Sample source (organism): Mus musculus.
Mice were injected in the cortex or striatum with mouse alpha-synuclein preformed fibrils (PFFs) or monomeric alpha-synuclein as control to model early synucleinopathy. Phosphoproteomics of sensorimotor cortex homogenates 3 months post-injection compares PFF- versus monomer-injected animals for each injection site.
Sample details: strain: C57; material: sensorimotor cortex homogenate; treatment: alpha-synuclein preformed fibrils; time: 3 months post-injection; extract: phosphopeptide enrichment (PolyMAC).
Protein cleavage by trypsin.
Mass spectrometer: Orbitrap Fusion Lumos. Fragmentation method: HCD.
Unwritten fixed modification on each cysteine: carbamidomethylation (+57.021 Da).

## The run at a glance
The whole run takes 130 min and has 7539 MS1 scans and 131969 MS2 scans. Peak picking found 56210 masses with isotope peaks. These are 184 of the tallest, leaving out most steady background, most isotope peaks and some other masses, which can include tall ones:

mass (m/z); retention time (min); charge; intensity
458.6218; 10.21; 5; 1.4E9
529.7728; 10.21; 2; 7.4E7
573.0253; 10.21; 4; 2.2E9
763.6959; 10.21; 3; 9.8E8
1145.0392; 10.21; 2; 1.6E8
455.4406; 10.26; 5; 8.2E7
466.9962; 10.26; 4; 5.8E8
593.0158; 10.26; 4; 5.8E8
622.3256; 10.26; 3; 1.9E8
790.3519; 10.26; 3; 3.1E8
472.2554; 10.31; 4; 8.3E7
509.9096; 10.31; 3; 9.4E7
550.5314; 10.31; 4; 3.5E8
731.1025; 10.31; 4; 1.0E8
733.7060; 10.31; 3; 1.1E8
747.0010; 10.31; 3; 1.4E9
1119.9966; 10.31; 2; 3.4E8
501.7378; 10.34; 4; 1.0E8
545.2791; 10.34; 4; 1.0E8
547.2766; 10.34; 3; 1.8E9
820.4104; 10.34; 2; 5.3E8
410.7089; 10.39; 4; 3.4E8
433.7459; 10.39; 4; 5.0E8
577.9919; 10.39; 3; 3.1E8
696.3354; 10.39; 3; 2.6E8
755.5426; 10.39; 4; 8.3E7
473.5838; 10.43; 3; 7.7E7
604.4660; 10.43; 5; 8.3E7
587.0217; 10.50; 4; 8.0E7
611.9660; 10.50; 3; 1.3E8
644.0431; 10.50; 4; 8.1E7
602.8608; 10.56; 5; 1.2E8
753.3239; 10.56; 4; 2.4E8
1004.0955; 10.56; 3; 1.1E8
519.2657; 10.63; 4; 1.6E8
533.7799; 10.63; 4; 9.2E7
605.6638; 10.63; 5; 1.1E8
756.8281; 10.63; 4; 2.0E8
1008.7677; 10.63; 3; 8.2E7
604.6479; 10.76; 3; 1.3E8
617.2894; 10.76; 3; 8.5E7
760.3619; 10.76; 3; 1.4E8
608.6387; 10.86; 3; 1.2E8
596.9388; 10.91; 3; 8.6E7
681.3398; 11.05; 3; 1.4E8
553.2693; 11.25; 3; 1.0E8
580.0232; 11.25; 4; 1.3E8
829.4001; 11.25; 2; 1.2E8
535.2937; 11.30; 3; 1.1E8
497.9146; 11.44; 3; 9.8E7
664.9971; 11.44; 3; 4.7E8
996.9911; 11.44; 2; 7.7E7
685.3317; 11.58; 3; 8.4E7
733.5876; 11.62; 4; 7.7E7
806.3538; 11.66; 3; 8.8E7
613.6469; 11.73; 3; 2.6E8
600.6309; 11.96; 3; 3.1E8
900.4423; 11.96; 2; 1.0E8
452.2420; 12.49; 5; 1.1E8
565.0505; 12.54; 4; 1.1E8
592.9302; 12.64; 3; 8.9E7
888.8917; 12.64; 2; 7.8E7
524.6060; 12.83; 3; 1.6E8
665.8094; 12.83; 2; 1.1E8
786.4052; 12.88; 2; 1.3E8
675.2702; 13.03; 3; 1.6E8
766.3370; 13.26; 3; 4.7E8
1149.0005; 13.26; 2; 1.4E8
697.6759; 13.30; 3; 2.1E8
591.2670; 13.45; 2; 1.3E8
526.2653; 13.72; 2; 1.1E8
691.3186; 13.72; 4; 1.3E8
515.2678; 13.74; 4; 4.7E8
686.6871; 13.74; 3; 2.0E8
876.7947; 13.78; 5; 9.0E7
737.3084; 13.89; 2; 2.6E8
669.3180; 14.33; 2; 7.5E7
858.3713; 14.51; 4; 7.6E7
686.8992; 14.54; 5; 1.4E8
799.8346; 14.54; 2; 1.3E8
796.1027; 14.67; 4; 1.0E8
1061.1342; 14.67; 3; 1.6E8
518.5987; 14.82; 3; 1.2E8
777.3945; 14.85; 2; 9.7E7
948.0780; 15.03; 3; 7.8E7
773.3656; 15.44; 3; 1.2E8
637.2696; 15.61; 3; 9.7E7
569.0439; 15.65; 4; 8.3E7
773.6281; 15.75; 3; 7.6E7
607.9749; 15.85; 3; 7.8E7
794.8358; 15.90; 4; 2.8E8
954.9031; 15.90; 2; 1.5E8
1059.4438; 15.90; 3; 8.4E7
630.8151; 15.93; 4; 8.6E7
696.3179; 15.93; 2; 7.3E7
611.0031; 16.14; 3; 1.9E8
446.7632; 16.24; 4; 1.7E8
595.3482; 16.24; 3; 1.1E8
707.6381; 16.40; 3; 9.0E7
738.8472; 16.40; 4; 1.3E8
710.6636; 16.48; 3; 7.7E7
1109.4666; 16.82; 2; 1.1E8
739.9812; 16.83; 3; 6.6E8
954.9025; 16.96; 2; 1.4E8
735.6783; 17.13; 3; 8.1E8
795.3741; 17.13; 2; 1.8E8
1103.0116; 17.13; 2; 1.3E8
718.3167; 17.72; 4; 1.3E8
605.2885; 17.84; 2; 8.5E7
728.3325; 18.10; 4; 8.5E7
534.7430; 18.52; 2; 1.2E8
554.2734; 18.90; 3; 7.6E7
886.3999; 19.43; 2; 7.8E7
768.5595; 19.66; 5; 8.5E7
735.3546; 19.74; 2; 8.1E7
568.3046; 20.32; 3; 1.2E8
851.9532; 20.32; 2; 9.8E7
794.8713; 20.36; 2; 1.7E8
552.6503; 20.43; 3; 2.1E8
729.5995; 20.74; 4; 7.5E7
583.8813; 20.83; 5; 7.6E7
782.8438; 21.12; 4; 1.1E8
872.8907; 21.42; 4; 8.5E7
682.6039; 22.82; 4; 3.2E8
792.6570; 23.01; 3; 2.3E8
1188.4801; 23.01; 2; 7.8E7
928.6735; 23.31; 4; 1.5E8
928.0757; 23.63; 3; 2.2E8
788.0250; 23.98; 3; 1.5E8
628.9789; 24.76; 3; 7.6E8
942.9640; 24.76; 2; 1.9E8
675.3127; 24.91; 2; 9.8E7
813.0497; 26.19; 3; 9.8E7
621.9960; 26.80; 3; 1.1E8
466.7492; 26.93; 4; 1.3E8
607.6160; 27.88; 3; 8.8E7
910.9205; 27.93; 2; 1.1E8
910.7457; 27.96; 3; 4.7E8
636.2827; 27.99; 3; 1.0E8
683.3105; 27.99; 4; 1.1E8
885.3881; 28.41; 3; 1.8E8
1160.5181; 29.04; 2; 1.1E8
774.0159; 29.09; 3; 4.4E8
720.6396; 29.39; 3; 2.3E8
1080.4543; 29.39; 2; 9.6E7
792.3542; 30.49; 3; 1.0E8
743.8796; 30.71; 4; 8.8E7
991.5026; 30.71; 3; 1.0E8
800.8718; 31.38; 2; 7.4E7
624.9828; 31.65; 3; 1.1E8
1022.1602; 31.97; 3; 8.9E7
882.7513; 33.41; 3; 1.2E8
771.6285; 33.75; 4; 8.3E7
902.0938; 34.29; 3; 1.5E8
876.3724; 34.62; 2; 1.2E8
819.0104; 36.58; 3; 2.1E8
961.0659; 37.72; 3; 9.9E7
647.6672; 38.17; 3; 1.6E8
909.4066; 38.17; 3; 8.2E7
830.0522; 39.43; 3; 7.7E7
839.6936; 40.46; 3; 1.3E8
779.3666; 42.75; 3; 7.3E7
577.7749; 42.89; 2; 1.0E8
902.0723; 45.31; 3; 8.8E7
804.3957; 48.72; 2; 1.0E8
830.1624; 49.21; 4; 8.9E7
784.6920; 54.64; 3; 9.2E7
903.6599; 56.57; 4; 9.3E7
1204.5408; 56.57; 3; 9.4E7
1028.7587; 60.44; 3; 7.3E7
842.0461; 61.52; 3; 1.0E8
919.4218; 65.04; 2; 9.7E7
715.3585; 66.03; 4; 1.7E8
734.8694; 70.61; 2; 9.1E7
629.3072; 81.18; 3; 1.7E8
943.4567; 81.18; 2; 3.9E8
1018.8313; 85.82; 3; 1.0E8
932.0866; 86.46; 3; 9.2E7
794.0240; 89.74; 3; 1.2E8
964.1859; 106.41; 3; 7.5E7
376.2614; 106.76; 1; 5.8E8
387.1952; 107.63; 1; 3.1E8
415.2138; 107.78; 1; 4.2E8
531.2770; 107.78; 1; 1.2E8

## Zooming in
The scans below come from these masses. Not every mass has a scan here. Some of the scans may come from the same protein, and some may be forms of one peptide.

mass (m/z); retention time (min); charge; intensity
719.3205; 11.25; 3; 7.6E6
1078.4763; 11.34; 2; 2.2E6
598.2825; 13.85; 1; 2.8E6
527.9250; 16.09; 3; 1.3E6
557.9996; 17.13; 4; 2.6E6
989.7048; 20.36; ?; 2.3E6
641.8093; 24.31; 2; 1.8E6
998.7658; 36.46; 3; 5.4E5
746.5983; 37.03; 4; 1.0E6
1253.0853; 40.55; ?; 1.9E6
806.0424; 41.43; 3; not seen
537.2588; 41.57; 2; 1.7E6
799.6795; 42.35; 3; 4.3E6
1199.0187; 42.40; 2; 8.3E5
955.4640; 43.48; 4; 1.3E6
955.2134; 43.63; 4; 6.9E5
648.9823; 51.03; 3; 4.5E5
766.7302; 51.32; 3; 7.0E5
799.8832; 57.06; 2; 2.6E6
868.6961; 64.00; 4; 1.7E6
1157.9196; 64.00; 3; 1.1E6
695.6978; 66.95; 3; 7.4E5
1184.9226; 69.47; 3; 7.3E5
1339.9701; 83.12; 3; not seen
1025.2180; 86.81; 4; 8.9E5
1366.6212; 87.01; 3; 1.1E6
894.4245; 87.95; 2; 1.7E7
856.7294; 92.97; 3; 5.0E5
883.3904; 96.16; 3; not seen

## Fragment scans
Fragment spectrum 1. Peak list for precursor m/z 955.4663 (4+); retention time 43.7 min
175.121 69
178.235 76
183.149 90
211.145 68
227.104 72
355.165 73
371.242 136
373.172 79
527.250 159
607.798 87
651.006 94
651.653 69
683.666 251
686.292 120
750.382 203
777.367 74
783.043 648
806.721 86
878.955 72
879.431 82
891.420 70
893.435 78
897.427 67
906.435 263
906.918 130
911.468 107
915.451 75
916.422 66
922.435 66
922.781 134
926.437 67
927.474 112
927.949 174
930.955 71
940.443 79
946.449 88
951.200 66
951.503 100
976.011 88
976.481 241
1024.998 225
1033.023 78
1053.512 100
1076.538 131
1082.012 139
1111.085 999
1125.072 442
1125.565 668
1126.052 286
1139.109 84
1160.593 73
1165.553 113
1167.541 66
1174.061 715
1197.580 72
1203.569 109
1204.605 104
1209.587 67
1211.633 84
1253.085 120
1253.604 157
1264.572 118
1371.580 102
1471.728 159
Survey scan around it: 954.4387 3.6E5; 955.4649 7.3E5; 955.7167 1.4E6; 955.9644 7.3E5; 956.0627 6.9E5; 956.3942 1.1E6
Annotated peaks: 175.121 [y(1) +R]; 371.242 [y(3) +PV]; 879.431 [y(16)²⁺]; 927.949 [y(17)²⁺ +P]; 976.481 [y(18)²⁺ +P]; 1024.998 [y(19)²⁺ +P]; 683.666 [y(19)³⁺]; 1053.512 [y(20)²⁺ +G]; 1082.012 [y(21)²⁺ +G]; 1174.061 [y(23)²⁺ +PS]; 783.043 [y(23)³⁺]; 1209.587 [y(24)²⁺ +A]; 806.721 [y(24)³⁺]; 1253.085 [y(25)²⁺ +S]; 211.145 [b(2) +LP]; 915.451 [b(8)]; 607.798 [b(11)²⁺ +LAD]; 1471.728 [b(14) +VSA]; 878.955 [y(17)-H3PO4²⁺]; 927.474 [y(18)-H3PO4²⁺]; 976.011 [y(19)-H3PO4²⁺]; 1033.023 [y(21)-H3PO4²⁺]; 1076.538 [y(22)-H3PO4²⁺]; 1125.072 [y(23)-H3PO4²⁺]; 1165.553 [y(23)-NH3²⁺]; 1160.593 [y(24)-H3PO4²⁺]; 897.427 [b(8)-H2O]; 1197.580 [b(11)-NH3]; 183.149 [a(2)]; 373.172 [int. ADVS]; 1125.565 [y(23)-H3PO4²⁺+i]
Best match: LPPSS[Phospho]PQKLADVSAPSGGPPPPHS[Phospho]PYSGPPSRGSPVR isolated at M+1 - very low or LPPSS[Phospho]PQKLADVSAPSGGPPPPHSPYSGPPSRGS[Phospho]PVR isolated at M+1 - very low or LPPS[Phospho]SPQKLADVSAPSGGPPPPHS[Phospho]PYSGPPSRGSPVR isolated at M+1 - very low or LPPS[Phospho]SPQKLADVSAPSGGPPPPHSPYSGPPSRGS[Phospho]PVR isolated at M+1 - very low
The fragments leave the site open.
Source protein: SRC kinase signaling inhibitor 1 (Srcin1, Q9QWI6), if the peptide is right

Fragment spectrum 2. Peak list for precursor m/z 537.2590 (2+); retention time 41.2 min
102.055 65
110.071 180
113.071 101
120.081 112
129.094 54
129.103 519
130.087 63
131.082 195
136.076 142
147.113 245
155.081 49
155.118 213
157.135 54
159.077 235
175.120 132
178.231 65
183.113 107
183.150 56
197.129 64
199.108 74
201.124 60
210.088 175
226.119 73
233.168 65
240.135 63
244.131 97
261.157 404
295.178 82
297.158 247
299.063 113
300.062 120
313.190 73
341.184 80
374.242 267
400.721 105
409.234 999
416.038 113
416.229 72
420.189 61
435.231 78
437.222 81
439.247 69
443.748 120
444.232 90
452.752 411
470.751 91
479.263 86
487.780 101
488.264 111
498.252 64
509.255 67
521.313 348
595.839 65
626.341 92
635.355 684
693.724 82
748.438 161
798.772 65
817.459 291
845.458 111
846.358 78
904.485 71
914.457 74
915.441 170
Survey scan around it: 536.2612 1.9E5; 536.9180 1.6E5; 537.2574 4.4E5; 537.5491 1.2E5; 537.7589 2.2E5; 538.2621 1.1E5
Annotated peaks: 147.113 [y(1) +K]; 261.157 [y(2) +N]; 374.242 [y(3) +L]; 521.313 [y(4) +F]; 635.355 [y(5) +N]; 748.438 [y(6) +L]; 915.441 [y(7) +S[Phospho]]; 159.077 [b(2) +AS]; 129.103 [y(1)-H2O]; 130.087 [y(1)-NH3]; 244.131 [y(2)-NH3]; 817.459 [y(7)-H3PO4]; 409.234 [y(7)-H3PO4²⁺]; 904.485 [y(8)-H3PO4]; 452.752 [y(8)-H3PO4²⁺]; 341.184 [b(4)-H3PO4]; 131.082 [a(2)]; 488.264 [parent-H3PO4²⁺]; 120.081 [immonium F]
Best match: ASS[Phospho]LNFLNK - high
Source protein: Kinesin light chain (Klc2, Q91YS4)

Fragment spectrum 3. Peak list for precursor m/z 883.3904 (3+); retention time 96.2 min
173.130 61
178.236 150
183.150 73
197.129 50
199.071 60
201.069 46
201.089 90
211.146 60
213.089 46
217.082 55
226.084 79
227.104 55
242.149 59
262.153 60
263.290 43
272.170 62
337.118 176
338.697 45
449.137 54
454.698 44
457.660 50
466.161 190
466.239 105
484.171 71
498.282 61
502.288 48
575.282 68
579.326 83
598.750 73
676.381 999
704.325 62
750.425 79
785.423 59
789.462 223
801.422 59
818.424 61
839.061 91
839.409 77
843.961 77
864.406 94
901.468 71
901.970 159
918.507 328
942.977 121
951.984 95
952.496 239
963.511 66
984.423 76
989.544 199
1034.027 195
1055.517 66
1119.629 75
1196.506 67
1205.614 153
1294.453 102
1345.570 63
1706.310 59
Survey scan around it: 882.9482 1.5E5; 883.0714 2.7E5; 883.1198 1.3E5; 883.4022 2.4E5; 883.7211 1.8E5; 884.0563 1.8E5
Annotated peaks: 262.153 [y(2) +SR]; 466.239 [y(4) +GF]; 579.326 [y(5) +L]; 676.381 [y(6) +P]; 338.697 [y(6)²⁺]; 789.462 [y(7) +L]; 918.507 [y(8) +E]; 989.544 [y(9) +A]; 1205.614 [y(11) +SE]; 901.468 [y(8)-NH3]; 575.282 [b(6)-H3PO4]; 704.325 [b(7)-H3PO4]; 984.423 [b(9)-H3PO4]; 1294.453 [b(11)-H2O]; 173.130 [a(2)]; 183.150 [int. LP-CO]; 199.071 [int. SE-H2O]; 201.089 [int. AE]; 211.146 [int. LP]; 217.082 [int. SE]
Best match: LSYAS[Phospho]AES[Phospho]LETMSEAELPLGFSR - low or LS[Phospho]YASAES[Phospho]LETMSEAELPLGFSR - very low or LSYAS[Phospho]AESLET[Phospho]MSEAELPLGFSR - very low
The fragments leave the site open.
Source protein: SRC kinase signaling inhibitor 1 (Srcin1, Q9QWI6)

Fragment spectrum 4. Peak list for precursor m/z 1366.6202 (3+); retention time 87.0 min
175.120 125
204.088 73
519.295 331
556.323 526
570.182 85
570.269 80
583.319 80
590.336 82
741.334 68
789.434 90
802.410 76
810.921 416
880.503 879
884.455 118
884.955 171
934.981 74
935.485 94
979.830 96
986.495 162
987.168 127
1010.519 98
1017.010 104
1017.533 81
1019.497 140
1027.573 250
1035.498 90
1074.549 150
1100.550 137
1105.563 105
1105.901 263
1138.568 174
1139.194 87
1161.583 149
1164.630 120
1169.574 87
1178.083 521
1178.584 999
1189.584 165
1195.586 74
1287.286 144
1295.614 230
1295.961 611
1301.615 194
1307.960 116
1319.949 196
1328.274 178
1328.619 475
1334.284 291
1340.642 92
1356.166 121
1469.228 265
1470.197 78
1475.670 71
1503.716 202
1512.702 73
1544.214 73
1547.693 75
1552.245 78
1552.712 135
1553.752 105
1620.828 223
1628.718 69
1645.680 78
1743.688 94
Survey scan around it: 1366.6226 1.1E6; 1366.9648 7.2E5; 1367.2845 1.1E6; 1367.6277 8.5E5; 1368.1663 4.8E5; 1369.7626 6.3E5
Annotated peaks: 175.120 [y(1) +R]; 556.323 [y(6)]; 880.503 [y(9) +PQV]; 1027.573 [y(10) +F]; 1164.630 [y(11) +H]; 1620.828 [y(17)]; 810.921 [y(17)²⁺]; 884.455 [y(18)²⁺ +F]; 934.981 [y(19)²⁺ +T]; 1178.083 [y(23)²⁺]; 1552.245 [y(29)²⁺]; 1743.688 [b(14)]; 802.410 [y(17)-NH3²⁺]; 1169.574 [y(23)-NH3²⁺]; 884.955 [y(18)²⁺+i]; 935.485 [y(19)²⁺+i]; 1178.584 [y(23)²⁺+i]
Best match: [Acetyl]-MDETS[Phospho]PLVS[Phospho]PERAQPPEYTFPSGSGAHFPQVPGGAVR - medium or [Acetyl]-MDET[Phospho]SPLVS[Phospho]PERAQPPEYTFPSGSGAHFPQVPGGAVR - very low
The fragments leave the site open.
Source protein: Phosphatidylinositol 4-kinase type 2-alpha (Pi4k2a, Q2TBE6)

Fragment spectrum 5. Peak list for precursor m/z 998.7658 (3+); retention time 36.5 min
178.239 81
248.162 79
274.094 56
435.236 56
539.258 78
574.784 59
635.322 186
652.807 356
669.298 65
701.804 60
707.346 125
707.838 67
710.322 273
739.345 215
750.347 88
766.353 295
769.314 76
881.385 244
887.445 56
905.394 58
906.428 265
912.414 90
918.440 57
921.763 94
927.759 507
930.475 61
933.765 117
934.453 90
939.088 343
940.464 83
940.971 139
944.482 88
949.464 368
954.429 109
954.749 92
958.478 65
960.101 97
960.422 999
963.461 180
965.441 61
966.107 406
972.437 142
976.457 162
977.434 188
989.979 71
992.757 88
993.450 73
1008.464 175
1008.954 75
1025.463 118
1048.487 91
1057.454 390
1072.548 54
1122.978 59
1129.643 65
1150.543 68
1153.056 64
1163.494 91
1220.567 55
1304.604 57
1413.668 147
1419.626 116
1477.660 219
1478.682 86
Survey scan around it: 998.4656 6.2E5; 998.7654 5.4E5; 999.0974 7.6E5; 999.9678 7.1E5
Annotated peaks: 435.236 [y(3) +YPR]; 635.322 [y(5) +AE]; 750.347 [y(6) +D]; 1477.660 [y(13)]; 739.345 [y(13)²⁺]; 1057.454 [y(18)²⁺]; 1163.494 [y(20)²⁺ +PD]; 669.298 [b(7)]; 766.353 [b(8) +P]; 881.385 [b(9) +D]; 1122.978 [b(21)²⁺]; 1413.668 [y(13)-CH4SO]; 1008.464 [y(18)-H3PO4²⁺]; 960.422 [b(10)-H2O]; 1419.626 [b(14)-H3PO4]; 710.322 [b(14)-H3PO4²⁺]; 977.434 [b(18)-H2O²⁺]; 966.107 [parent-H3PO4³⁺]; 992.757 [parent-H2O³⁺]
Best match: DPGGRGEPDPERSS[Phospho]PPM[Oxidation]LSADDAEYPR - medium or DPGGRGEPDPERS[Phospho]SPPM[Oxidation]LSADDAEYPR - very low
The fragments leave the site open.
Source protein: SRC kinase signaling inhibitor 1 (Srcin1, Q9QWI6)

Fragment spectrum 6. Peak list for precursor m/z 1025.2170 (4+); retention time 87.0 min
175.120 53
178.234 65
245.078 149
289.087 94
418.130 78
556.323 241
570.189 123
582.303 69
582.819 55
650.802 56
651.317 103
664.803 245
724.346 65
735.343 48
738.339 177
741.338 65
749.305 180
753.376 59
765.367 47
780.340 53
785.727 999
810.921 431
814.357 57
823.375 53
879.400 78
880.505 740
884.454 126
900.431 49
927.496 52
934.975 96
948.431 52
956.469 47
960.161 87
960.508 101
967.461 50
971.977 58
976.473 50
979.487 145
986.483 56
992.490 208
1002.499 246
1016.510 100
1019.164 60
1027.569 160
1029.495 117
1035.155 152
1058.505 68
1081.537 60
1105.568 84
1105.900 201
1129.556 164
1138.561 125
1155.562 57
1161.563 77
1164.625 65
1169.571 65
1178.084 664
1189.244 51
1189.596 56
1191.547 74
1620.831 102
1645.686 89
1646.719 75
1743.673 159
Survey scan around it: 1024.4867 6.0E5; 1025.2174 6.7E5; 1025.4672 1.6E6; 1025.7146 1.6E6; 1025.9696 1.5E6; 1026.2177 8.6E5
Annotated peaks: 175.120 [y(1) +R]; 556.323 [y(6)]; 880.505 [y(9) +PQV]; 1027.569 [y(10) +F]; 1164.625 [y(11) +H]; 582.819 [y(11)²⁺]; 1620.831 [y(17)]; 810.921 [y(17)²⁺]; 884.454 [y(18)²⁺ +F]; 934.975 [y(19)²⁺ +T]; 1016.510 [y(20)²⁺ +Y]; 1129.556 [y(22)²⁺ +PE]; 753.376 [y(22)³⁺]; 1178.084 [y(23)²⁺ +P]; 785.727 [y(23)³⁺]; 979.487 [y(28)³⁺]; 1035.155 [y(29)³⁺ +S[Phospho]]; 289.087 [b(2) +[Acetyl]-MD]; 418.130 [b(3) +E]; 1743.673 [b(14)]; 1169.571 [y(23)-NH3²⁺]; 1645.686 [b(14)-H3PO4]; 245.078 [int. DE]; 582.303 [int. PERAQ]; 735.343 [int. PPEYTF]
Best match: [Acetyl]-MDETS[Phospho]PLVS[Phospho]PERAQPPEYTFPSGSGAHFPQVPGGAVR - medium or [Acetyl]-MDET[Phospho]S[Phospho]PLVSPERAQPPEYTFPSGSGAHFPQVPGGAVR - very low or [Acetyl]-MDET[Phospho]SPLVS[Phospho]PERAQPPEYTFPSGSGAHFPQVPGGAVR - very low
The fragments leave the site open.
Source protein: Phosphatidylinositol 4-kinase type 2-alpha (Pi4k2a, Q2TBE6)

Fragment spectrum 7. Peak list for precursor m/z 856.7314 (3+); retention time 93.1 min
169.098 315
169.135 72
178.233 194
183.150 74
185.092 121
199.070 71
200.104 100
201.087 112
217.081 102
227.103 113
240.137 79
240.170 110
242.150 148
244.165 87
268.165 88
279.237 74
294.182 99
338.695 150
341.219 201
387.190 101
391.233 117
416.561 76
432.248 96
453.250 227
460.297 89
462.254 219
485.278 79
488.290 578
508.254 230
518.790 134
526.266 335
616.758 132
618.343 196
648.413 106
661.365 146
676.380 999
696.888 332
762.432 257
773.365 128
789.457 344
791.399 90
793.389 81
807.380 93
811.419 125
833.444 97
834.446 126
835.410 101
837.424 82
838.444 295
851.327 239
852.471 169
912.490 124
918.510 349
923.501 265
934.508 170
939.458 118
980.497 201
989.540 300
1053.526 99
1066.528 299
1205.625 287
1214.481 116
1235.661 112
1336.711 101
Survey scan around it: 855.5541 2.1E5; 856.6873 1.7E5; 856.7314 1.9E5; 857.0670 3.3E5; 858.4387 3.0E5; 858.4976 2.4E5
Annotated peaks: 676.380 [y(6)]; 338.695 [y(6)²⁺]; 789.457 [y(7) +L]; 918.510 [y(8) +E]; 989.540 [y(9) +A]; 1205.625 [y(11) +SE]; 939.458 [y(17)-H3PO4²⁺]; 268.165 [int. PLG]
Best match: LSYASAES[Phospho]LETMSEAELPLGFSR - low or LSYASAESLET[Phospho]MSEAELPLGFSR - very low or LSYAS[Phospho]AESLETMSEAELPLGFSR - very low or LSY[Phospho]ASAESLETMSEAELPLGFSR - very low
The fragments leave the site open.
Source protein: SRC kinase signaling inhibitor 1 (Srcin1, Q9QWI6), if the peptide is right

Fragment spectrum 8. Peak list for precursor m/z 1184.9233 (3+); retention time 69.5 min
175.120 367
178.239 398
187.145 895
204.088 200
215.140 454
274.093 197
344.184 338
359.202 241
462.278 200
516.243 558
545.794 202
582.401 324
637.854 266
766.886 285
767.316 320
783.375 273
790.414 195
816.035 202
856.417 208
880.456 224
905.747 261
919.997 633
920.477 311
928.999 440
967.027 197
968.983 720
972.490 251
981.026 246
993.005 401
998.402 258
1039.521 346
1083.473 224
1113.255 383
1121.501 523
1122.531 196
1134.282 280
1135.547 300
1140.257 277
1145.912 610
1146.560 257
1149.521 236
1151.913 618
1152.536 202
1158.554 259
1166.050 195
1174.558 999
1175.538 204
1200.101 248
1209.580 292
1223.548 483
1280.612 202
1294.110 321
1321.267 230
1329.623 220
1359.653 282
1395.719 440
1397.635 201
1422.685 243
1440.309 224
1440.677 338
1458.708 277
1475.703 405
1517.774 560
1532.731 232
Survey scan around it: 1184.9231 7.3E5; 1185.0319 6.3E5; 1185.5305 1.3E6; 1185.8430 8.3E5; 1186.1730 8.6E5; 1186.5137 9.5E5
Annotated peaks: 175.120 [y(1) +R]; 359.202 [y(3) +PS]; 767.316 [y(7)]; 1121.501 [y(11)]; 1475.703 [y(15)]; 968.983 [y(20)²⁺]; 545.794 [b(10)²⁺]; 637.854 [b(12)²⁺ +LA]; 919.997 [y(20)-H3PO4²⁺]; 1517.774 [b(15)-H3PO4]; 1151.913 [parent-H3PO4³⁺]
Best match: RLNNLSPASHLASSS[Phospho]PPPGLPSGLPSGLPSGS[Phospho]PSR isolated at M+1 - very low or RLNNLSPASHLAS[Phospho]SSPPPGLPSGLPSGLPSGS[Phospho]PSR isolated at M+1 - very low or RLNNLSPASHLASSS[Phospho]PPPGLPSGLPSGLPS[Phospho]GSPSR isolated at M+1 - very low or RLNNLSPASHLASS[Phospho]SPPPGLPSGLPSGLPSGS[Phospho]PSR isolated at M+1 - very low
The fragments leave the site open.
Source protein: SRC kinase signaling inhibitor 1 (Srcin1, Q9QWI6), if the peptide is right

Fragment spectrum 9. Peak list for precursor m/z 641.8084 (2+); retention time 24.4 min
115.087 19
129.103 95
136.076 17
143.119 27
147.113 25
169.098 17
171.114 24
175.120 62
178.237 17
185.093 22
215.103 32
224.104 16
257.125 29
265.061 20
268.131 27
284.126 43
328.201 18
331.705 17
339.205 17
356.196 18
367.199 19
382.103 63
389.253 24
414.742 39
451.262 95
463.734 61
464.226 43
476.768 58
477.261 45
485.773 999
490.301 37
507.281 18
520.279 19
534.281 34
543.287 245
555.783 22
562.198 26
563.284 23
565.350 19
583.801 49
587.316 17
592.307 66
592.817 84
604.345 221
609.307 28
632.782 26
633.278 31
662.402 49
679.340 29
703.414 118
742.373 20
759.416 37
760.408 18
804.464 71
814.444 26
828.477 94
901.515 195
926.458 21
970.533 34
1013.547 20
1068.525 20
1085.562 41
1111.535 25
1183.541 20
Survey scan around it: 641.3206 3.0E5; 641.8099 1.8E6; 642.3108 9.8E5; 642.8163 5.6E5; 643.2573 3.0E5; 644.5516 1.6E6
Annotated peaks: 175.120 [y(1) +R]; 389.253 [y(3) +TL]; 490.301 [y(4) +T]; 604.345 [y(5) +N]; 703.414 [y(6) +V]; 804.464 [y(7) +T]; 901.515 [y(8) +P]; 451.262 [y(8)²⁺]; 1183.541 [y(10) +DS[Phospho]]; 215.103 [b(2) +VD]; 382.103 [b(3) +S[Phospho]]; 587.316 [y(5)-NH3]; 970.533 [y(9)-H3PO4]; 485.773 [y(9)-H3PO4²⁺]; 1085.562 [y(10)-H3PO4]; 543.287 [y(10)-H3PO4²⁺]; 284.126 [b(3)-H3PO4]; 562.198 [b(5)-H2O]; 592.817 [parent-H3PO4²⁺]; 265.061 [int. S[Phospho]P]
Best match: VDS[Phospho]PTVNTTLR - high
Source protein: Kinesin light chain (Klc2, Q91YS4)

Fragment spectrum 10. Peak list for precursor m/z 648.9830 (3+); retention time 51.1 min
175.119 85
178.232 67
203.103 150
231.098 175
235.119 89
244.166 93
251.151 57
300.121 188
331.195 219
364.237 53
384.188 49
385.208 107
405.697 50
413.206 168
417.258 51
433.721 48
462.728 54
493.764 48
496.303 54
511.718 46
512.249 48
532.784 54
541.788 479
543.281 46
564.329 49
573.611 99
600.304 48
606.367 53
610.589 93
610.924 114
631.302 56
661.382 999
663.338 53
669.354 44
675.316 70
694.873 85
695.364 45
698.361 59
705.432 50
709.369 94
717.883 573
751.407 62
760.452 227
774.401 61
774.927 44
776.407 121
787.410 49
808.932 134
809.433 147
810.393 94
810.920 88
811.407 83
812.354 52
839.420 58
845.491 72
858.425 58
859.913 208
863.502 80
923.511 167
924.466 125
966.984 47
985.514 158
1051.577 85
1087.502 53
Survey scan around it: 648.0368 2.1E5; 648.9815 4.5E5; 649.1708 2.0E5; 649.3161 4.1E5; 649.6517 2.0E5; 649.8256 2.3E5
Annotated peaks: 175.119 [y(1) +R]; 417.258 [y(4) +GGK]; 564.329 [y(5) +F]; 661.382 [y(6) +P]; 331.195 [y(6)²⁺]; 760.452 [y(7) +V]; 923.511 [y(8) +Y]; 1051.577 [y(9) +Q]; 669.354 [y(12)²⁺ +SAQ]; 717.883 [y(13)²⁺ +P]; 231.098 [b(2) +TE]; 709.369 [y(13)-NH3²⁺]; 808.932 [y(15)-H3PO4²⁺]; 300.121 [b(3)-H3PO4]; 413.206 [b(4)-H3PO4]; 1087.502 [b(10)-H3PO4]; 203.103 [a(2)]; 384.188 [int. PSAQ]; 512.249 [int. PSAQQ]; 675.316 [int. PSAQQY]; 809.433 [y(15)-H3PO4²⁺+i]
Best match: TES[Phospho]LPSAQQYVPFGGKR - high
Source protein: Rho guanine nucleotide exchange factor TIAM1 (Tiam1, Q60610)

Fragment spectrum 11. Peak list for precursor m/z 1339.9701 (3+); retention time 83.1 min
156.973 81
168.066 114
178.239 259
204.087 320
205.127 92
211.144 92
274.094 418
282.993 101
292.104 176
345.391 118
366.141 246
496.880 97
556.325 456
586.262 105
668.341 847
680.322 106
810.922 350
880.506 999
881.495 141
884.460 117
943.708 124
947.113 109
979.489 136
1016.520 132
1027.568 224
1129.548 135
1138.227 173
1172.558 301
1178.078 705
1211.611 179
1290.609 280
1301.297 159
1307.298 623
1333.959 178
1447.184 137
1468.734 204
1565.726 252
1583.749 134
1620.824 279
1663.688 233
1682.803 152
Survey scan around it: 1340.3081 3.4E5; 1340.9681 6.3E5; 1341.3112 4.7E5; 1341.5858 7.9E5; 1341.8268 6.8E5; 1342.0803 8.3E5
Annotated peaks: 556.325 [y(6)]; 880.506 [y(9) +PQV]; 1027.568 [y(10) +F]; 1620.824 [y(17)]; 810.922 [y(17)²⁺]; 884.460 [y(18)²⁺ +F]; 1016.520 [y(20)²⁺ +YT]; 1129.548 [y(22)²⁺ +PE]; 1178.078 [y(23)²⁺ +P]; 1468.734 [y(28)²⁺]; 1663.688 [b(14)]; 1565.726 [b(14)-H3PO4]; 1447.184 [b(27)-H3PO4²⁺]; 1682.803 [b(31)-H3PO4²⁺]; 1307.298 [parent-H3PO4³⁺]; 1333.959 [parent-H2O³⁺]; 211.144 [int. PL]
Best match: [Acetyl]-MDETSPLVS[Phospho]PERAQPPEYTFPSGSGAHFPQVPGGAVR - low or [Acetyl]-MDETS[Phospho]PLVSPERAQPPEYTFPSGSGAHFPQVPGGAVR - low or [Acetyl]-MDET[Phospho]SPLVSPERAQPPEYTFPSGSGAHFPQVPGGAVR - very low
The fragments leave the site open.
Source protein: Phosphatidylinositol 4-kinase type 2-alpha (Pi4k2a, Q2TBE6)

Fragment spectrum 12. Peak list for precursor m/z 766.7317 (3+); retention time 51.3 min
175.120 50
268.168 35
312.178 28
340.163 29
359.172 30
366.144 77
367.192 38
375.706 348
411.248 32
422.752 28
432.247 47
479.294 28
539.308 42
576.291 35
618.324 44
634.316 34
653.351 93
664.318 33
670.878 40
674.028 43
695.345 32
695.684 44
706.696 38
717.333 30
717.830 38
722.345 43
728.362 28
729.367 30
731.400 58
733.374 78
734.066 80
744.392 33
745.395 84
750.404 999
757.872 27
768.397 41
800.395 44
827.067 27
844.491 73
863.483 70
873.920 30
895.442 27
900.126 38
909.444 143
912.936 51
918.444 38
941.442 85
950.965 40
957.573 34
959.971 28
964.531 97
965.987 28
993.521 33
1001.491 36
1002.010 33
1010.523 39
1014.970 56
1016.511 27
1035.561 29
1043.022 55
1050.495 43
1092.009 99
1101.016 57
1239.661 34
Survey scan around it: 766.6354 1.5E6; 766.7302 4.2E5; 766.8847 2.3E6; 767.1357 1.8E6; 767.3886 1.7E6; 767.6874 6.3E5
Annotated peaks: 175.120 [y(1) +R]; 618.324 [y(5)]; 731.400 [y(6) +I]; 844.491 [y(7) +L]; 422.752 [y(7)²⁺]; 957.573 [y(8) +I]; 479.294 [y(8)²⁺]; 670.878 [y(12)²⁺]; 695.345 [y(18)³⁺]; 993.521 [y(18)-H3PO4²⁺]; 734.066 [parent-H3PO4³⁺]; 745.395 [parent-CH4SO³⁺]; 695.684 [y(18)³⁺+i]
Best match: LTMGM[Oxidation]LKS[Phospho]PNTAILIKDEAR - low or LTM[Oxidation]GMLKS[Phospho]PNTAILIKDEAR - low
The fragments leave the site open.
Source protein: SRC kinase signaling inhibitor 1 (Srcin1, Q9QWI6)

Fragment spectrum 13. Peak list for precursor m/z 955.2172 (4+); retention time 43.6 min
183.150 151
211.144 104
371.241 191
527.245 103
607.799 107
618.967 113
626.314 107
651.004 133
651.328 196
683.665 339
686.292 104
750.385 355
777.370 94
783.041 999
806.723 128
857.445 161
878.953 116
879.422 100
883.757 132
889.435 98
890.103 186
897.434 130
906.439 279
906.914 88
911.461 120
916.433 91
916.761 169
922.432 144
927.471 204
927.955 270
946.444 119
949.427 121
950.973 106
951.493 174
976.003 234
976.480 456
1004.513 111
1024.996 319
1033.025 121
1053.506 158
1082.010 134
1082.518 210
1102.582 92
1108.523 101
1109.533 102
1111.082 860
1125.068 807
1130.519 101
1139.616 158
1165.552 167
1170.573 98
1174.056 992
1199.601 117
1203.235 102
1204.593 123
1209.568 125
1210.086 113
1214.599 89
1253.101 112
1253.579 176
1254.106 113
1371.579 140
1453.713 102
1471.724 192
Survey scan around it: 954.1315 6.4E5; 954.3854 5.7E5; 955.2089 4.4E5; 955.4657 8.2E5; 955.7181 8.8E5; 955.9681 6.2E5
Annotated peaks: 371.241 [y(3) +PVR]; 879.422 [y(16)²⁺]; 927.955 [y(17)²⁺ +P]; 618.967 [y(17)³⁺]; 976.480 [y(18)²⁺ +P]; 1024.996 [y(19)²⁺ +P]; 683.665 [y(19)³⁺]; 1053.506 [y(20)²⁺ +G]; 1082.010 [y(21)²⁺ +G]; 1174.056 [y(23)²⁺ +PS]; 783.041 [y(23)³⁺]; 1209.568 [y(24)²⁺ +A]; 806.723 [y(24)³⁺]; 1253.101 [y(25)²⁺ +S]; 1203.235 [y(35)³⁺]; 211.144 [b(2) +LP]; 1214.599 [b(11)]; 607.799 [b(11)²⁺]; 1471.724 [b(14) +VSA]; 878.953 [y(17)-H3PO4²⁺]; 927.471 [y(18)-H3PO4²⁺]; 976.003 [y(19)-H3PO4²⁺]; 1004.513 [y(20)-H3PO4²⁺]; 1033.025 [y(21)-H3PO4²⁺]; 1125.068 [y(23)-H3PO4²⁺]; 1165.552 [y(23)-NH3²⁺]; 897.434 [b(8)-H2O]; 1082.518 [b(10)-NH3]; 1453.713 [b(14)-H2O]; 183.150 [a(2)]; 950.973 [parent-NH3⁴⁺]
Best match: LPPSS[Phospho]PQKLADVSAPSGGPPPPHS[Phospho]PYSGPPSRGSPVR - very low or LPPSS[Phospho]PQKLADVSAPSGGPPPPHSPYSGPPSRGS[Phospho]PVR - very low or LPPS[Phospho]SPQKLADVSAPSGGPPPPHS[Phospho]PYSGPPSRGSPVR - very low or LPPS[Phospho]SPQKLADVSAPSGGPPPPHSPYSGPPSRGS[Phospho]PVR - very low
The fragments leave the site open.
Source protein: SRC kinase signaling inhibitor 1 (Srcin1, Q9QWI6), if the peptide is right

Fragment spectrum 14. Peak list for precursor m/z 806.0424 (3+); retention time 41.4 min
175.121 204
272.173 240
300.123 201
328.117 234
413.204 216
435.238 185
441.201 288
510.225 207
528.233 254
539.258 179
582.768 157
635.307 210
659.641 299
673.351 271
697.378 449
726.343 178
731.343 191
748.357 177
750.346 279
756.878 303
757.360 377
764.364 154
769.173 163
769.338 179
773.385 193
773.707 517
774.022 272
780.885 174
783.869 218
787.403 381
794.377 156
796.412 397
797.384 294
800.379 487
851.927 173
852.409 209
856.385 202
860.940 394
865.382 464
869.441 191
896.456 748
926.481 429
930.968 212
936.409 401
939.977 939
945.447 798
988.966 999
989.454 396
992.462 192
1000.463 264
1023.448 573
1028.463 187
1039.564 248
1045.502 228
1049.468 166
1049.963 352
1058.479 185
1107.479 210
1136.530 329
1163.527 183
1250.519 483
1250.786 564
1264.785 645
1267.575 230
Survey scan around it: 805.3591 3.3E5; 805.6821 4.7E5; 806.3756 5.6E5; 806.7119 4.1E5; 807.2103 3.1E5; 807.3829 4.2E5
Annotated peaks: 175.121 [y(1) +R]; 272.173 [y(2) +P]; 435.238 [y(3) +Y]; 635.307 [y(5) +AE]; 750.346 [y(6) +D]; 865.382 [y(7) +D]; 936.409 [y(8) +A]; 1023.448 [y(9) +S]; 1136.530 [y(10) +L]; 1267.575 [y(11) +M]; 731.343 [y(13)²⁺ +PP]; 1000.463 [y(18)-H2O²⁺]; 1058.479 [y(19)-NH3²⁺]
Best match: GEPDPERSSPPMLSADDAEYPR - fairly high
Source protein: SRC kinase signaling inhibitor 1 (Srcin1, Q9QWI6)

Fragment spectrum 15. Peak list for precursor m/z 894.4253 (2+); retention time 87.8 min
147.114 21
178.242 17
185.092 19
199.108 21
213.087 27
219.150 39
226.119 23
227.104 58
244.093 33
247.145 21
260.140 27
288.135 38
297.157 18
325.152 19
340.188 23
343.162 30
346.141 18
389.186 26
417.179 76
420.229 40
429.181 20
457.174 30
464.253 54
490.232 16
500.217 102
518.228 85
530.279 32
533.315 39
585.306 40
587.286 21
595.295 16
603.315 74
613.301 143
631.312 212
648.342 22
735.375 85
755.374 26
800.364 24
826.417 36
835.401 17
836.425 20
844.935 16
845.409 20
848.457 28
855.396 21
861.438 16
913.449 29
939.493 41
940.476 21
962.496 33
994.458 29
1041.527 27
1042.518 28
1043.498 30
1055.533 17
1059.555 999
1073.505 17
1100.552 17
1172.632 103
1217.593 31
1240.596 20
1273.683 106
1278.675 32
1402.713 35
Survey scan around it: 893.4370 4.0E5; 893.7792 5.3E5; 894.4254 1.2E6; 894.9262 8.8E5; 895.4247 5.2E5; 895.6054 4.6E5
Annotated peaks: 147.114 [y(1) +K]; 420.229 [y(3) +CL]; 533.315 [y(4) +L]; 648.342 [y(5) +D]; 735.375 [y(6) +S]; 848.457 [y(7) +I]; 962.496 [y(8) +N]; 1059.555 [y(9) +P]; 530.279 [y(9)²⁺]; 1172.632 [y(10) +L]; 1273.683 [y(11) +T]; 1402.713 [y(12) +E]; 1041.527 [y(9)-H2O]; 288.135 [b(3)-H3PO4]; 417.179 [b(4)-H3PO4]; 518.228 [b(5)-H3PO4]; 631.312 [b(6)-H3PO4]; 1042.518 [b(10)-H3PO4]
Best match: AS[Phospho]FETLPNISDLCLK - high
Source protein: Mitochondrial fission regulator 1-like (Mtfr1l, Q9CWE0)

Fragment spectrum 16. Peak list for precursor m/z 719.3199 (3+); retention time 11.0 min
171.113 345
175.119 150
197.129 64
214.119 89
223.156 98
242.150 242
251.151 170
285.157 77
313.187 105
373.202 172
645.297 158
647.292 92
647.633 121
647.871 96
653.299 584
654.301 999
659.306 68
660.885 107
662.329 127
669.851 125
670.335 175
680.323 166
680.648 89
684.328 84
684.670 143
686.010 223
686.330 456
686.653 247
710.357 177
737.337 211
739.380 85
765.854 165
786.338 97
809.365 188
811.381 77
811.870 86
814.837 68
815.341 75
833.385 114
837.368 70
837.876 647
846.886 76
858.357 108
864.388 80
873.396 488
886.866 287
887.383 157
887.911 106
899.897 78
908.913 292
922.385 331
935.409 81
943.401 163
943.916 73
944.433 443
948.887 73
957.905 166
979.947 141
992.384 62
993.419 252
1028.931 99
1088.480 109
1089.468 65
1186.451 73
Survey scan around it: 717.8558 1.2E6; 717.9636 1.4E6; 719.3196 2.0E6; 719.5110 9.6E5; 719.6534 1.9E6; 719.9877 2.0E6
Annotated peaks: 175.119 [y(1) +R]; 654.301 [y(11)²⁺]; 814.837 [y(14)²⁺ +GPS[Phospho]]; 858.357 [y(15)²⁺ +S]; 886.866 [y(16)²⁺ +G]; 922.385 [y(17)²⁺ +A]; 957.905 [y(18)²⁺ +A]; 993.419 [y(19)²⁺ +A]; 1028.931 [y(20)²⁺ +A]; 171.113 [b(2) +VA]; 242.150 [b(3) +A]; 313.187 [b(4) +A]; 645.297 [y(11)-H2O²⁺]; 737.337 [y(13)-H3PO4²⁺]; 765.854 [y(14)-H3PO4²⁺]; 809.365 [y(15)-H3PO4²⁺]; 837.876 [y(16)-H3PO4²⁺]; 873.396 [y(17)-H3PO4²⁺]; 908.913 [y(18)-H3PO4²⁺]; 948.887 [y(18)-H2O²⁺]; 944.433 [y(19)-H3PO4²⁺]; 979.947 [y(20)-H3PO4²⁺]; 686.653 [parent-H3PO4³⁺]; 214.119 [int. AAA]; 285.157 [int. AAAA]; 815.341 [y(14)²⁺+i]
Best match: VAAAAGSGPS[Phospho]PPCSPGHDRER - medium or VAAAAGSGPSPPCS[Phospho]PGHDRER - very low
The fragments leave the site open.
Source protein: Phosphatidylinositol 4-kinase type 2-alpha (Pi4k2a, Q2TBE6)

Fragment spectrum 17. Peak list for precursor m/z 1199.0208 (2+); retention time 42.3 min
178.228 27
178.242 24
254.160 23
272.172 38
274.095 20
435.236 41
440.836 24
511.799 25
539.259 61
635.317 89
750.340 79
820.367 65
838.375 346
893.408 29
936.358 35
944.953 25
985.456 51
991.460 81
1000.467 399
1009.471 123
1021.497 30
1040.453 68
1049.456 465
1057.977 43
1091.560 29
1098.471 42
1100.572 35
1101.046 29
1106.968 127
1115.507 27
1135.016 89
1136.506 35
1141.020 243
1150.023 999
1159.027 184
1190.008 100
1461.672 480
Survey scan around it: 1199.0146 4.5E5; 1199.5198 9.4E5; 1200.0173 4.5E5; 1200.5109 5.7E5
Annotated peaks: 272.172 [y(2) +PR]; 435.236 [y(3) +Y]; 635.317 [y(5) +AE]; 750.340 [y(6) +D]; 1461.672 [y(13)]; 1049.456 [y(18)²⁺]; 1106.968 [y(19)²⁺ +D]; 254.160 [y(2)-H2O]; 1000.467 [y(18)-H3PO4²⁺]; 1040.453 [y(18)-H2O²⁺]; 1057.977 [y(19)-H3PO4²⁺]; 838.375 [b(8)-H3PO4]; 1150.023 [parent-H3PO4²⁺]; 1190.008 [parent-H2O²⁺]
Best match: SPDPERSS[Phospho]PPMLSADDAEYPR - fairly high
Source protein: a variant or close relative of SRC kinase signaling inhibitor 1 (Srcin1, Q9QWI6)

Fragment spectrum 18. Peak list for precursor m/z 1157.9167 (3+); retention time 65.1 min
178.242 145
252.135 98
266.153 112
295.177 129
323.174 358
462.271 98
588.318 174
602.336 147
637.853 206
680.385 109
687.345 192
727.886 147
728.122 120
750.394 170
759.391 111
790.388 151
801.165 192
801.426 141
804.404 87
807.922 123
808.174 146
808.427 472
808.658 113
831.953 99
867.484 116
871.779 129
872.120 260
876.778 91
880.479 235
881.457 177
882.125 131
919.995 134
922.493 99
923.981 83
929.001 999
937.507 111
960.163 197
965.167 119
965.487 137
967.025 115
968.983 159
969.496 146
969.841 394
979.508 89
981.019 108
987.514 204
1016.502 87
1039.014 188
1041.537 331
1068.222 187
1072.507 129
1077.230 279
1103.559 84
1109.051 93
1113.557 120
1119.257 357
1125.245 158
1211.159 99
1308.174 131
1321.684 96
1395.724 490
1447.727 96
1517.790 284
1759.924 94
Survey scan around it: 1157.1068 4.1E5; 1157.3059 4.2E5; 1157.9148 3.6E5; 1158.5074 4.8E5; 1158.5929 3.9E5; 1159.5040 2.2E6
Annotated peaks: 252.135 [y(5)²⁺]; 687.345 [y(7) +PS]; 1041.537 [y(11)]; 1395.724 [y(15)]; 831.953 [y(18)²⁺ +PGL]; 1759.924 [y(19) +P]; 880.479 [y(19)²⁺]; 929.001 [y(20)²⁺ +P]; 602.336 [b(11)²⁺]; 637.853 [b(12)²⁺ +A]; 1039.014 [b(20)²⁺]; 1308.174 [b(26)²⁺]; 919.995 [y(20)-H2O²⁺]; 680.385 [b(6)-H2O]; 1517.790 [b(15)-H3PO4]; 759.391 [b(15)-H3PO4²⁺]; 807.922 [b(16)-H3PO4²⁺]; 1125.245 [parent-H3PO4³⁺]; 462.271 [int. PPPGL]
Best match: RLNNLSPASHLASSS[Phospho]PPPGLPSGLPSGLPSGSPSR - medium or RLNNLSPASHLAS[Phospho]SSPPPGLPSGLPSGLPSGSPSR - very low or RLNNLSPASHLASS[Phospho]SPPPGLPSGLPSGLPSGSPSR - very low
The fragments leave the site open.
Source protein: SRC kinase signaling inhibitor 1 (Srcin1, Q9QWI6)

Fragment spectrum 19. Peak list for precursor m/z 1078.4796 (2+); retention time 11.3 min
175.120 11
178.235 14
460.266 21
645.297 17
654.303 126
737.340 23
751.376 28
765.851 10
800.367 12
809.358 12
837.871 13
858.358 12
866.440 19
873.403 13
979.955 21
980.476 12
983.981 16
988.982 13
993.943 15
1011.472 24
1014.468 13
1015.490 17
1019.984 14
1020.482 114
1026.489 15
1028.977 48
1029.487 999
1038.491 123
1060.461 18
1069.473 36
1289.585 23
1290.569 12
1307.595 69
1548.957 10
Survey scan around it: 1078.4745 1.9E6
Annotated peaks: 175.120 [y(1) +R]; 460.266 [y(3) +RE]; 1307.595 [y(11)]; 654.303 [y(11)²⁺]; 858.358 [y(15)²⁺]; 1290.569 [y(11)-NH3]; 645.297 [y(11)-H2O²⁺]; 737.340 [y(13)-H3PO4²⁺]; 765.851 [y(14)-H3PO4²⁺]; 837.871 [y(16)-H3PO4²⁺]; 873.403 [y(17)-H3PO4²⁺]; 979.955 [y(20)-H3PO4²⁺]; 751.376 [b(10)-H3PO4]; 1029.487 [parent-H3PO4²⁺]; 1069.473 [parent-H2O²⁺]
Best match: VAAAAGSGPS[Phospho]PPCSPGHDRER - high
Source protein: Phosphatidylinositol 4-kinase type 2-alpha (Pi4k2a, Q2TBE6)

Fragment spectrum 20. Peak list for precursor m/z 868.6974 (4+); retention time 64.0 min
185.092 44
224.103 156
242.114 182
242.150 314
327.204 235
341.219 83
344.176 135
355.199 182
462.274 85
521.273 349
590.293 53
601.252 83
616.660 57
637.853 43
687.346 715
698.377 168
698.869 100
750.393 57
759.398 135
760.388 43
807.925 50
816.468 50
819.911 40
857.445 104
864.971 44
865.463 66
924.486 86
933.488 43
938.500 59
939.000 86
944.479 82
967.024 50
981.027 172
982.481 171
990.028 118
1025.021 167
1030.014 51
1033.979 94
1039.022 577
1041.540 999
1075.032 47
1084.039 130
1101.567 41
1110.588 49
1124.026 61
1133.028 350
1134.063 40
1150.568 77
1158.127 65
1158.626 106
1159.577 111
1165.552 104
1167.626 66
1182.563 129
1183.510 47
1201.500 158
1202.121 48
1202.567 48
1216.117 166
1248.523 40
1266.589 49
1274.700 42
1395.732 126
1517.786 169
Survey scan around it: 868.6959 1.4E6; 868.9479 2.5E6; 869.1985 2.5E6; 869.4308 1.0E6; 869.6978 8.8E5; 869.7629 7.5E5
Annotated peaks: 590.293 [y(6)]; 687.346 [y(7) +P]; 344.176 [y(7)²⁺]; 857.445 [y(9) +GL]; 944.479 [y(10) +S]; 1041.540 [y(11) +P]; 521.273 [y(11)²⁺]; 1395.732 [y(15)]; 698.377 [y(15)²⁺]; 1274.700 [b(12)]; 637.853 [b(12)²⁺]; 982.481 [b(19)²⁺]; 1039.022 [b(20)²⁺ +L]; 1159.577 [b(23)²⁺ +PSG]; 1216.117 [b(24)²⁺ +L]; 1517.786 [b(15)-H3PO4]; 759.398 [b(15)-H3PO4²⁺]; 807.925 [b(16)-H3PO4²⁺]; 933.488 [b(19)-H3PO4²⁺]; 990.028 [b(20)-H3PO4²⁺]; 1030.014 [b(20)-H2O²⁺]; 1110.588 [b(23)-H3PO4²⁺]; 1150.568 [b(23)-H2O²⁺]; 185.092 [int. SP]; 224.103 [int. PSG-H2O]; 242.114 [int. PSG]; 355.199 [int. GLPS]; 462.274 [int. PPPGL]
Best match: RLNNLSPASHLASSS[Phospho]PPPGLPSGLPSGLPSGSPSR - low or RLNNLSPASHLAS[Phospho]SSPPPGLPSGLPSGLPSGSPSR - very low or RLNNLSPASHLASS[Phospho]SPPPGLPSGLPSGLPSGSPSR - very low or RLNNLS[Phospho]PASHLASSSPPPGLPSGLPSGLPSGSPSR - very low
The fragments leave the site open.
Source protein: SRC kinase signaling inhibitor 1 (Srcin1, Q9QWI6)

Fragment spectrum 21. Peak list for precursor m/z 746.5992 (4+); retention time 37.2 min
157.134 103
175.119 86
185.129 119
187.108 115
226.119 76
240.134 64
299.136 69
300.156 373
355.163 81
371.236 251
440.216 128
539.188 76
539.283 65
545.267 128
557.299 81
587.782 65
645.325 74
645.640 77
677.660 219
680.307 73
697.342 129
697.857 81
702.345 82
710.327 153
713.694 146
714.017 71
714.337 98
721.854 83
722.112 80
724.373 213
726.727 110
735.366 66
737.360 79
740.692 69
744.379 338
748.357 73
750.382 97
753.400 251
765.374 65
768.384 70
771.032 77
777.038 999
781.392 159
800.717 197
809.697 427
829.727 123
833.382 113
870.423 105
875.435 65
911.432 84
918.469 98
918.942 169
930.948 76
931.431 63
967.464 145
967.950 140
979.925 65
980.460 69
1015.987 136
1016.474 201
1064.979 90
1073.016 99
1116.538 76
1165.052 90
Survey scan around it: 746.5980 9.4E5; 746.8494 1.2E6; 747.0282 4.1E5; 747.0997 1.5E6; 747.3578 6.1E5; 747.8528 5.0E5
Annotated peaks: 175.119 [y(1) +R]; 371.236 [y(3) +PV]; 545.267 [y(10)²⁺]; 1064.979 [y(19)²⁺]; 710.327 [y(19)³⁺]; 809.697 [y(23)³⁺]; 833.382 [y(24)³⁺ +A]; 185.129 [b(2) +LA]; 300.156 [b(3) +D]; 557.299 [b(6) +VSA]; 870.423 [y(16)-H3PO4²⁺]; 918.942 [y(17)-H3PO4²⁺]; 967.464 [y(18)-H3PO4²⁺]; 1015.987 [y(19)-H3PO4²⁺]; 1073.016 [y(21)-H3PO4²⁺]; 1116.538 [y(22)-H3PO4²⁺]; 1165.052 [y(23)-H3PO4²⁺]; 539.283 [b(6)-H2O]; 157.134 [a(2)]; 722.112 [parent-H3PO4⁴⁺]; 299.136 [int. PSGG]
Best match: LADVSAPSGGPPPPHS[Phospho]PYSGPPSRGS[Phospho]PVR - low or LADVSAPSGGPPPPHS[Phospho]PYSGPPS[Phospho]RGSPVR - very low or LADVSAPSGGPPPPHSPYS[Phospho]GPPSRGS[Phospho]PVR - very low
The fragments leave the site open.
Source protein: SRC kinase signaling inhibitor 1 (Srcin1, Q9QWI6), if the peptide is right

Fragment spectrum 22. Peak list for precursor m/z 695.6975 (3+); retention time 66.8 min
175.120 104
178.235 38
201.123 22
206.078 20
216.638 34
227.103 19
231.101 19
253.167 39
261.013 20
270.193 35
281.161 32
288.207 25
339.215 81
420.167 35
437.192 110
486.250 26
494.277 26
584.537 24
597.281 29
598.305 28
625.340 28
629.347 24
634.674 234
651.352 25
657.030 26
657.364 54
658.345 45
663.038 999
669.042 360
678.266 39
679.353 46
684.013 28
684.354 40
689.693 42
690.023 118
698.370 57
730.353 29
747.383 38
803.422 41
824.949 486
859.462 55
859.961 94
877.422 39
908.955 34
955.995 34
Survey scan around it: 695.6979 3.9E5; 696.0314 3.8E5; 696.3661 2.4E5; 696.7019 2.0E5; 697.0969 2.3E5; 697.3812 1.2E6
Annotated peaks: 175.120 [y(1) +R]; 216.638 [y(3)²⁺ +TR]; 281.161 [y(4)²⁺ +E]; 747.383 [y(6) +GE]; 824.949 [y(14)²⁺]; 270.193 [b(2) +LR]; 437.192 [b(3) +S[Phospho]]; 803.422 [b(7)]; 698.370 [b(12)²⁺]; 955.995 [b(16)²⁺]; 730.353 [y(6)-NH3]; 877.422 [y(7)-NH3]; 859.462 [y(15)-H3PO4²⁺]; 253.167 [b(2)-NH3]; 339.215 [b(3)-H3PO4]; 420.167 [b(3)-NH3]; 663.038 [parent-H3PO4³⁺]; 689.693 [parent-H2O³⁺]; 690.023 [parent-NH3³⁺]; 859.961 [y(15)-H3PO4²⁺+i]
Best match: LRS[Phospho]PGVLFLQFGEETRR - high
Source protein: SRC kinase signaling inhibitor 1 (Srcin1, Q9QWI6)

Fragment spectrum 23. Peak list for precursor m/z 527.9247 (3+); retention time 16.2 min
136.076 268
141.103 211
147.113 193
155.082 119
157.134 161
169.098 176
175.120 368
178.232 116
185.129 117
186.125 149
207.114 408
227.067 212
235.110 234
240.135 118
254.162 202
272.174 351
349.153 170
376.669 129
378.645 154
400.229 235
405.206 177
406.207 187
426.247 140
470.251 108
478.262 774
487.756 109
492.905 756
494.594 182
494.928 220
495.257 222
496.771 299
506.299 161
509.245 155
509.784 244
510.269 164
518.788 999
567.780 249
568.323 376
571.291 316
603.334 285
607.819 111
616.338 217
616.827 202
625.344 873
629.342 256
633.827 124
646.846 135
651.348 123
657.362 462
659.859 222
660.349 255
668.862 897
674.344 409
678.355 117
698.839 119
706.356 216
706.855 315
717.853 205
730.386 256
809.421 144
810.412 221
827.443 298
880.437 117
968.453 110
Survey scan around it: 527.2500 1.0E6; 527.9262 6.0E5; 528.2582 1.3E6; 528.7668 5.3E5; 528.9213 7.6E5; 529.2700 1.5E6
Annotated peaks: 175.120 [y(1) +R]; 567.780 [y(9)²⁺]; 674.344 [y(11)²⁺ +NV]; 717.853 [y(12)²⁺ +S]; 235.110 [b(2) +FS]; 349.153 [b(3) +N]; 478.262 [b(9)²⁺]; 518.788 [y(9)-H3PO4²⁺]; 568.323 [y(10)-H3PO4²⁺]; 625.344 [y(11)-H3PO4²⁺]; 668.862 [y(12)-H3PO4²⁺]; 207.114 [a(2)]
Best match: FSNVGLVHTS[Phospho]ERR - medium or FSNVGLVHT[Phospho]SERR - very low
The fragments leave the site open.
Source protein: SRC kinase signaling inhibitor 1 (Srcin1, Q9QWI6)

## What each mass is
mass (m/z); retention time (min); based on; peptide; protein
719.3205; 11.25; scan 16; VAAAAGSGPS[Phospho]PPCSPGHDRER (site uncertain); Pi4k2a
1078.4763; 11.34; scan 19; VAAAAGSGPS[Phospho]PPCSPGHDRER; Pi4k2a
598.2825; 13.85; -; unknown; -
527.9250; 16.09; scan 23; FSNVGLVHTS[Phospho]ERR (site uncertain); Srcin1
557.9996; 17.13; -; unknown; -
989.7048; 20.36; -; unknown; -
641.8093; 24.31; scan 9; VDS[Phospho]PTVNTTLR; Klc2
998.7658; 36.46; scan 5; DPGGRGEPDPERSS[Phospho]PPM[Oxidation]LSADDAEYPR (site uncertain); Srcin1
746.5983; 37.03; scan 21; LADVSAPSGGPPPPHS[Phospho]PYSGPPSRGS[Phospho]PVR (uncertain); Srcin1, if the peptide is right
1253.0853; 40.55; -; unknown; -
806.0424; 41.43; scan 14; GEPDPERSSPPMLSADDAEYPR; Srcin1
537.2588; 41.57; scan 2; ASS[Phospho]LNFLNK; Klc2
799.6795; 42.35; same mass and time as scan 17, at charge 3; SPDPERSS[Phospho]PPMLSADDAEYPR; a variant or close relative of Srcin1
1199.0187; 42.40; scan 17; SPDPERSS[Phospho]PPMLSADDAEYPR; a variant or close relative of Srcin1
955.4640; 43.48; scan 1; LPPSS[Phospho]PQKLADVSAPSGGPPPPHS[Phospho]PYSGPPSRGSPVR isolated at M+1 (only a guess); Srcin1, if the peptide is right
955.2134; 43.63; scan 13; LPPSS[Phospho]PQKLADVSAPSGGPPPPHS[Phospho]PYSGPPSRGSPVR (only a guess); Srcin1, if the peptide is right
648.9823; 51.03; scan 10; TES[Phospho]LPSAQQYVPFGGKR; Tiam1
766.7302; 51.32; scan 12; LTMGM[Oxidation]LKS[Phospho]PNTAILIKDEAR (site uncertain); Srcin1
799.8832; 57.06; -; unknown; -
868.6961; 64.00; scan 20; RLNNLSPASHLASSS[Phospho]PPPGLPSGLPSGLPSGSPSR (site uncertain); Srcin1
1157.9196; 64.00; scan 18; RLNNLSPASHLASSS[Phospho]PPPGLPSGLPSGLPSGSPSR (site uncertain); Srcin1
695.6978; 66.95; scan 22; LRS[Phospho]PGVLFLQFGEETRR; Srcin1
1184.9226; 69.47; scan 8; RLNNLSPASHLASSS[Phospho]PPPGLPSGLPSGLPSGS[Phospho]PSR isolated at M+1 (only a guess); Srcin1, if the peptide is right
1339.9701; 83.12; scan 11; [Acetyl]-MDETSPLVS[Phospho]PERAQPPEYTFPSGSGAHFPQVPGGAVR (site uncertain); Pi4k2a
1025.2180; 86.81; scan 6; [Acetyl]-MDETS[Phospho]PLVS[Phospho]PERAQPPEYTFPSGSGAHFPQVPGGAVR (site uncertain); Pi4k2a
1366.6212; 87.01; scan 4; [Acetyl]-MDETS[Phospho]PLVS[Phospho]PERAQPPEYTFPSGSGAHFPQVPGGAVR (site uncertain); Pi4k2a
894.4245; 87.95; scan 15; AS[Phospho]FETLPNISDLCLK; Mtfr1l
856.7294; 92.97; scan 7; LSYASAES[Phospho]LETMSEAELPLGFSR (only a guess); Srcin1, if the peptide is right
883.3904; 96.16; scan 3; LSYAS[Phospho]AES[Phospho]LETMSEAELPLGFSR (site uncertain); Srcin1

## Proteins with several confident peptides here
- Scans 2 and 9: 2 peptides of Kinesin light chain (Klc2, Q91YS4). These scans cover residues 443-453 and 577-585 of its 619 residues.
- Scans 3, 5, 12, 14, 17, 18, 20, 22 and 23: 8 peptides of SRC kinase signaling inhibitor 1 (Srcin1, Q9QWI6) or of its close relatives. Scans 1, 7, 8, 13 and 21 may belong here too.
- Scans 4, 6, 11, 16 and 19: 2 peptides of Phosphatidylinositol 4-kinase type 2-alpha (Pi4k2a, Q2TBE6). These scans cover residues 1-58 of its 479 residues.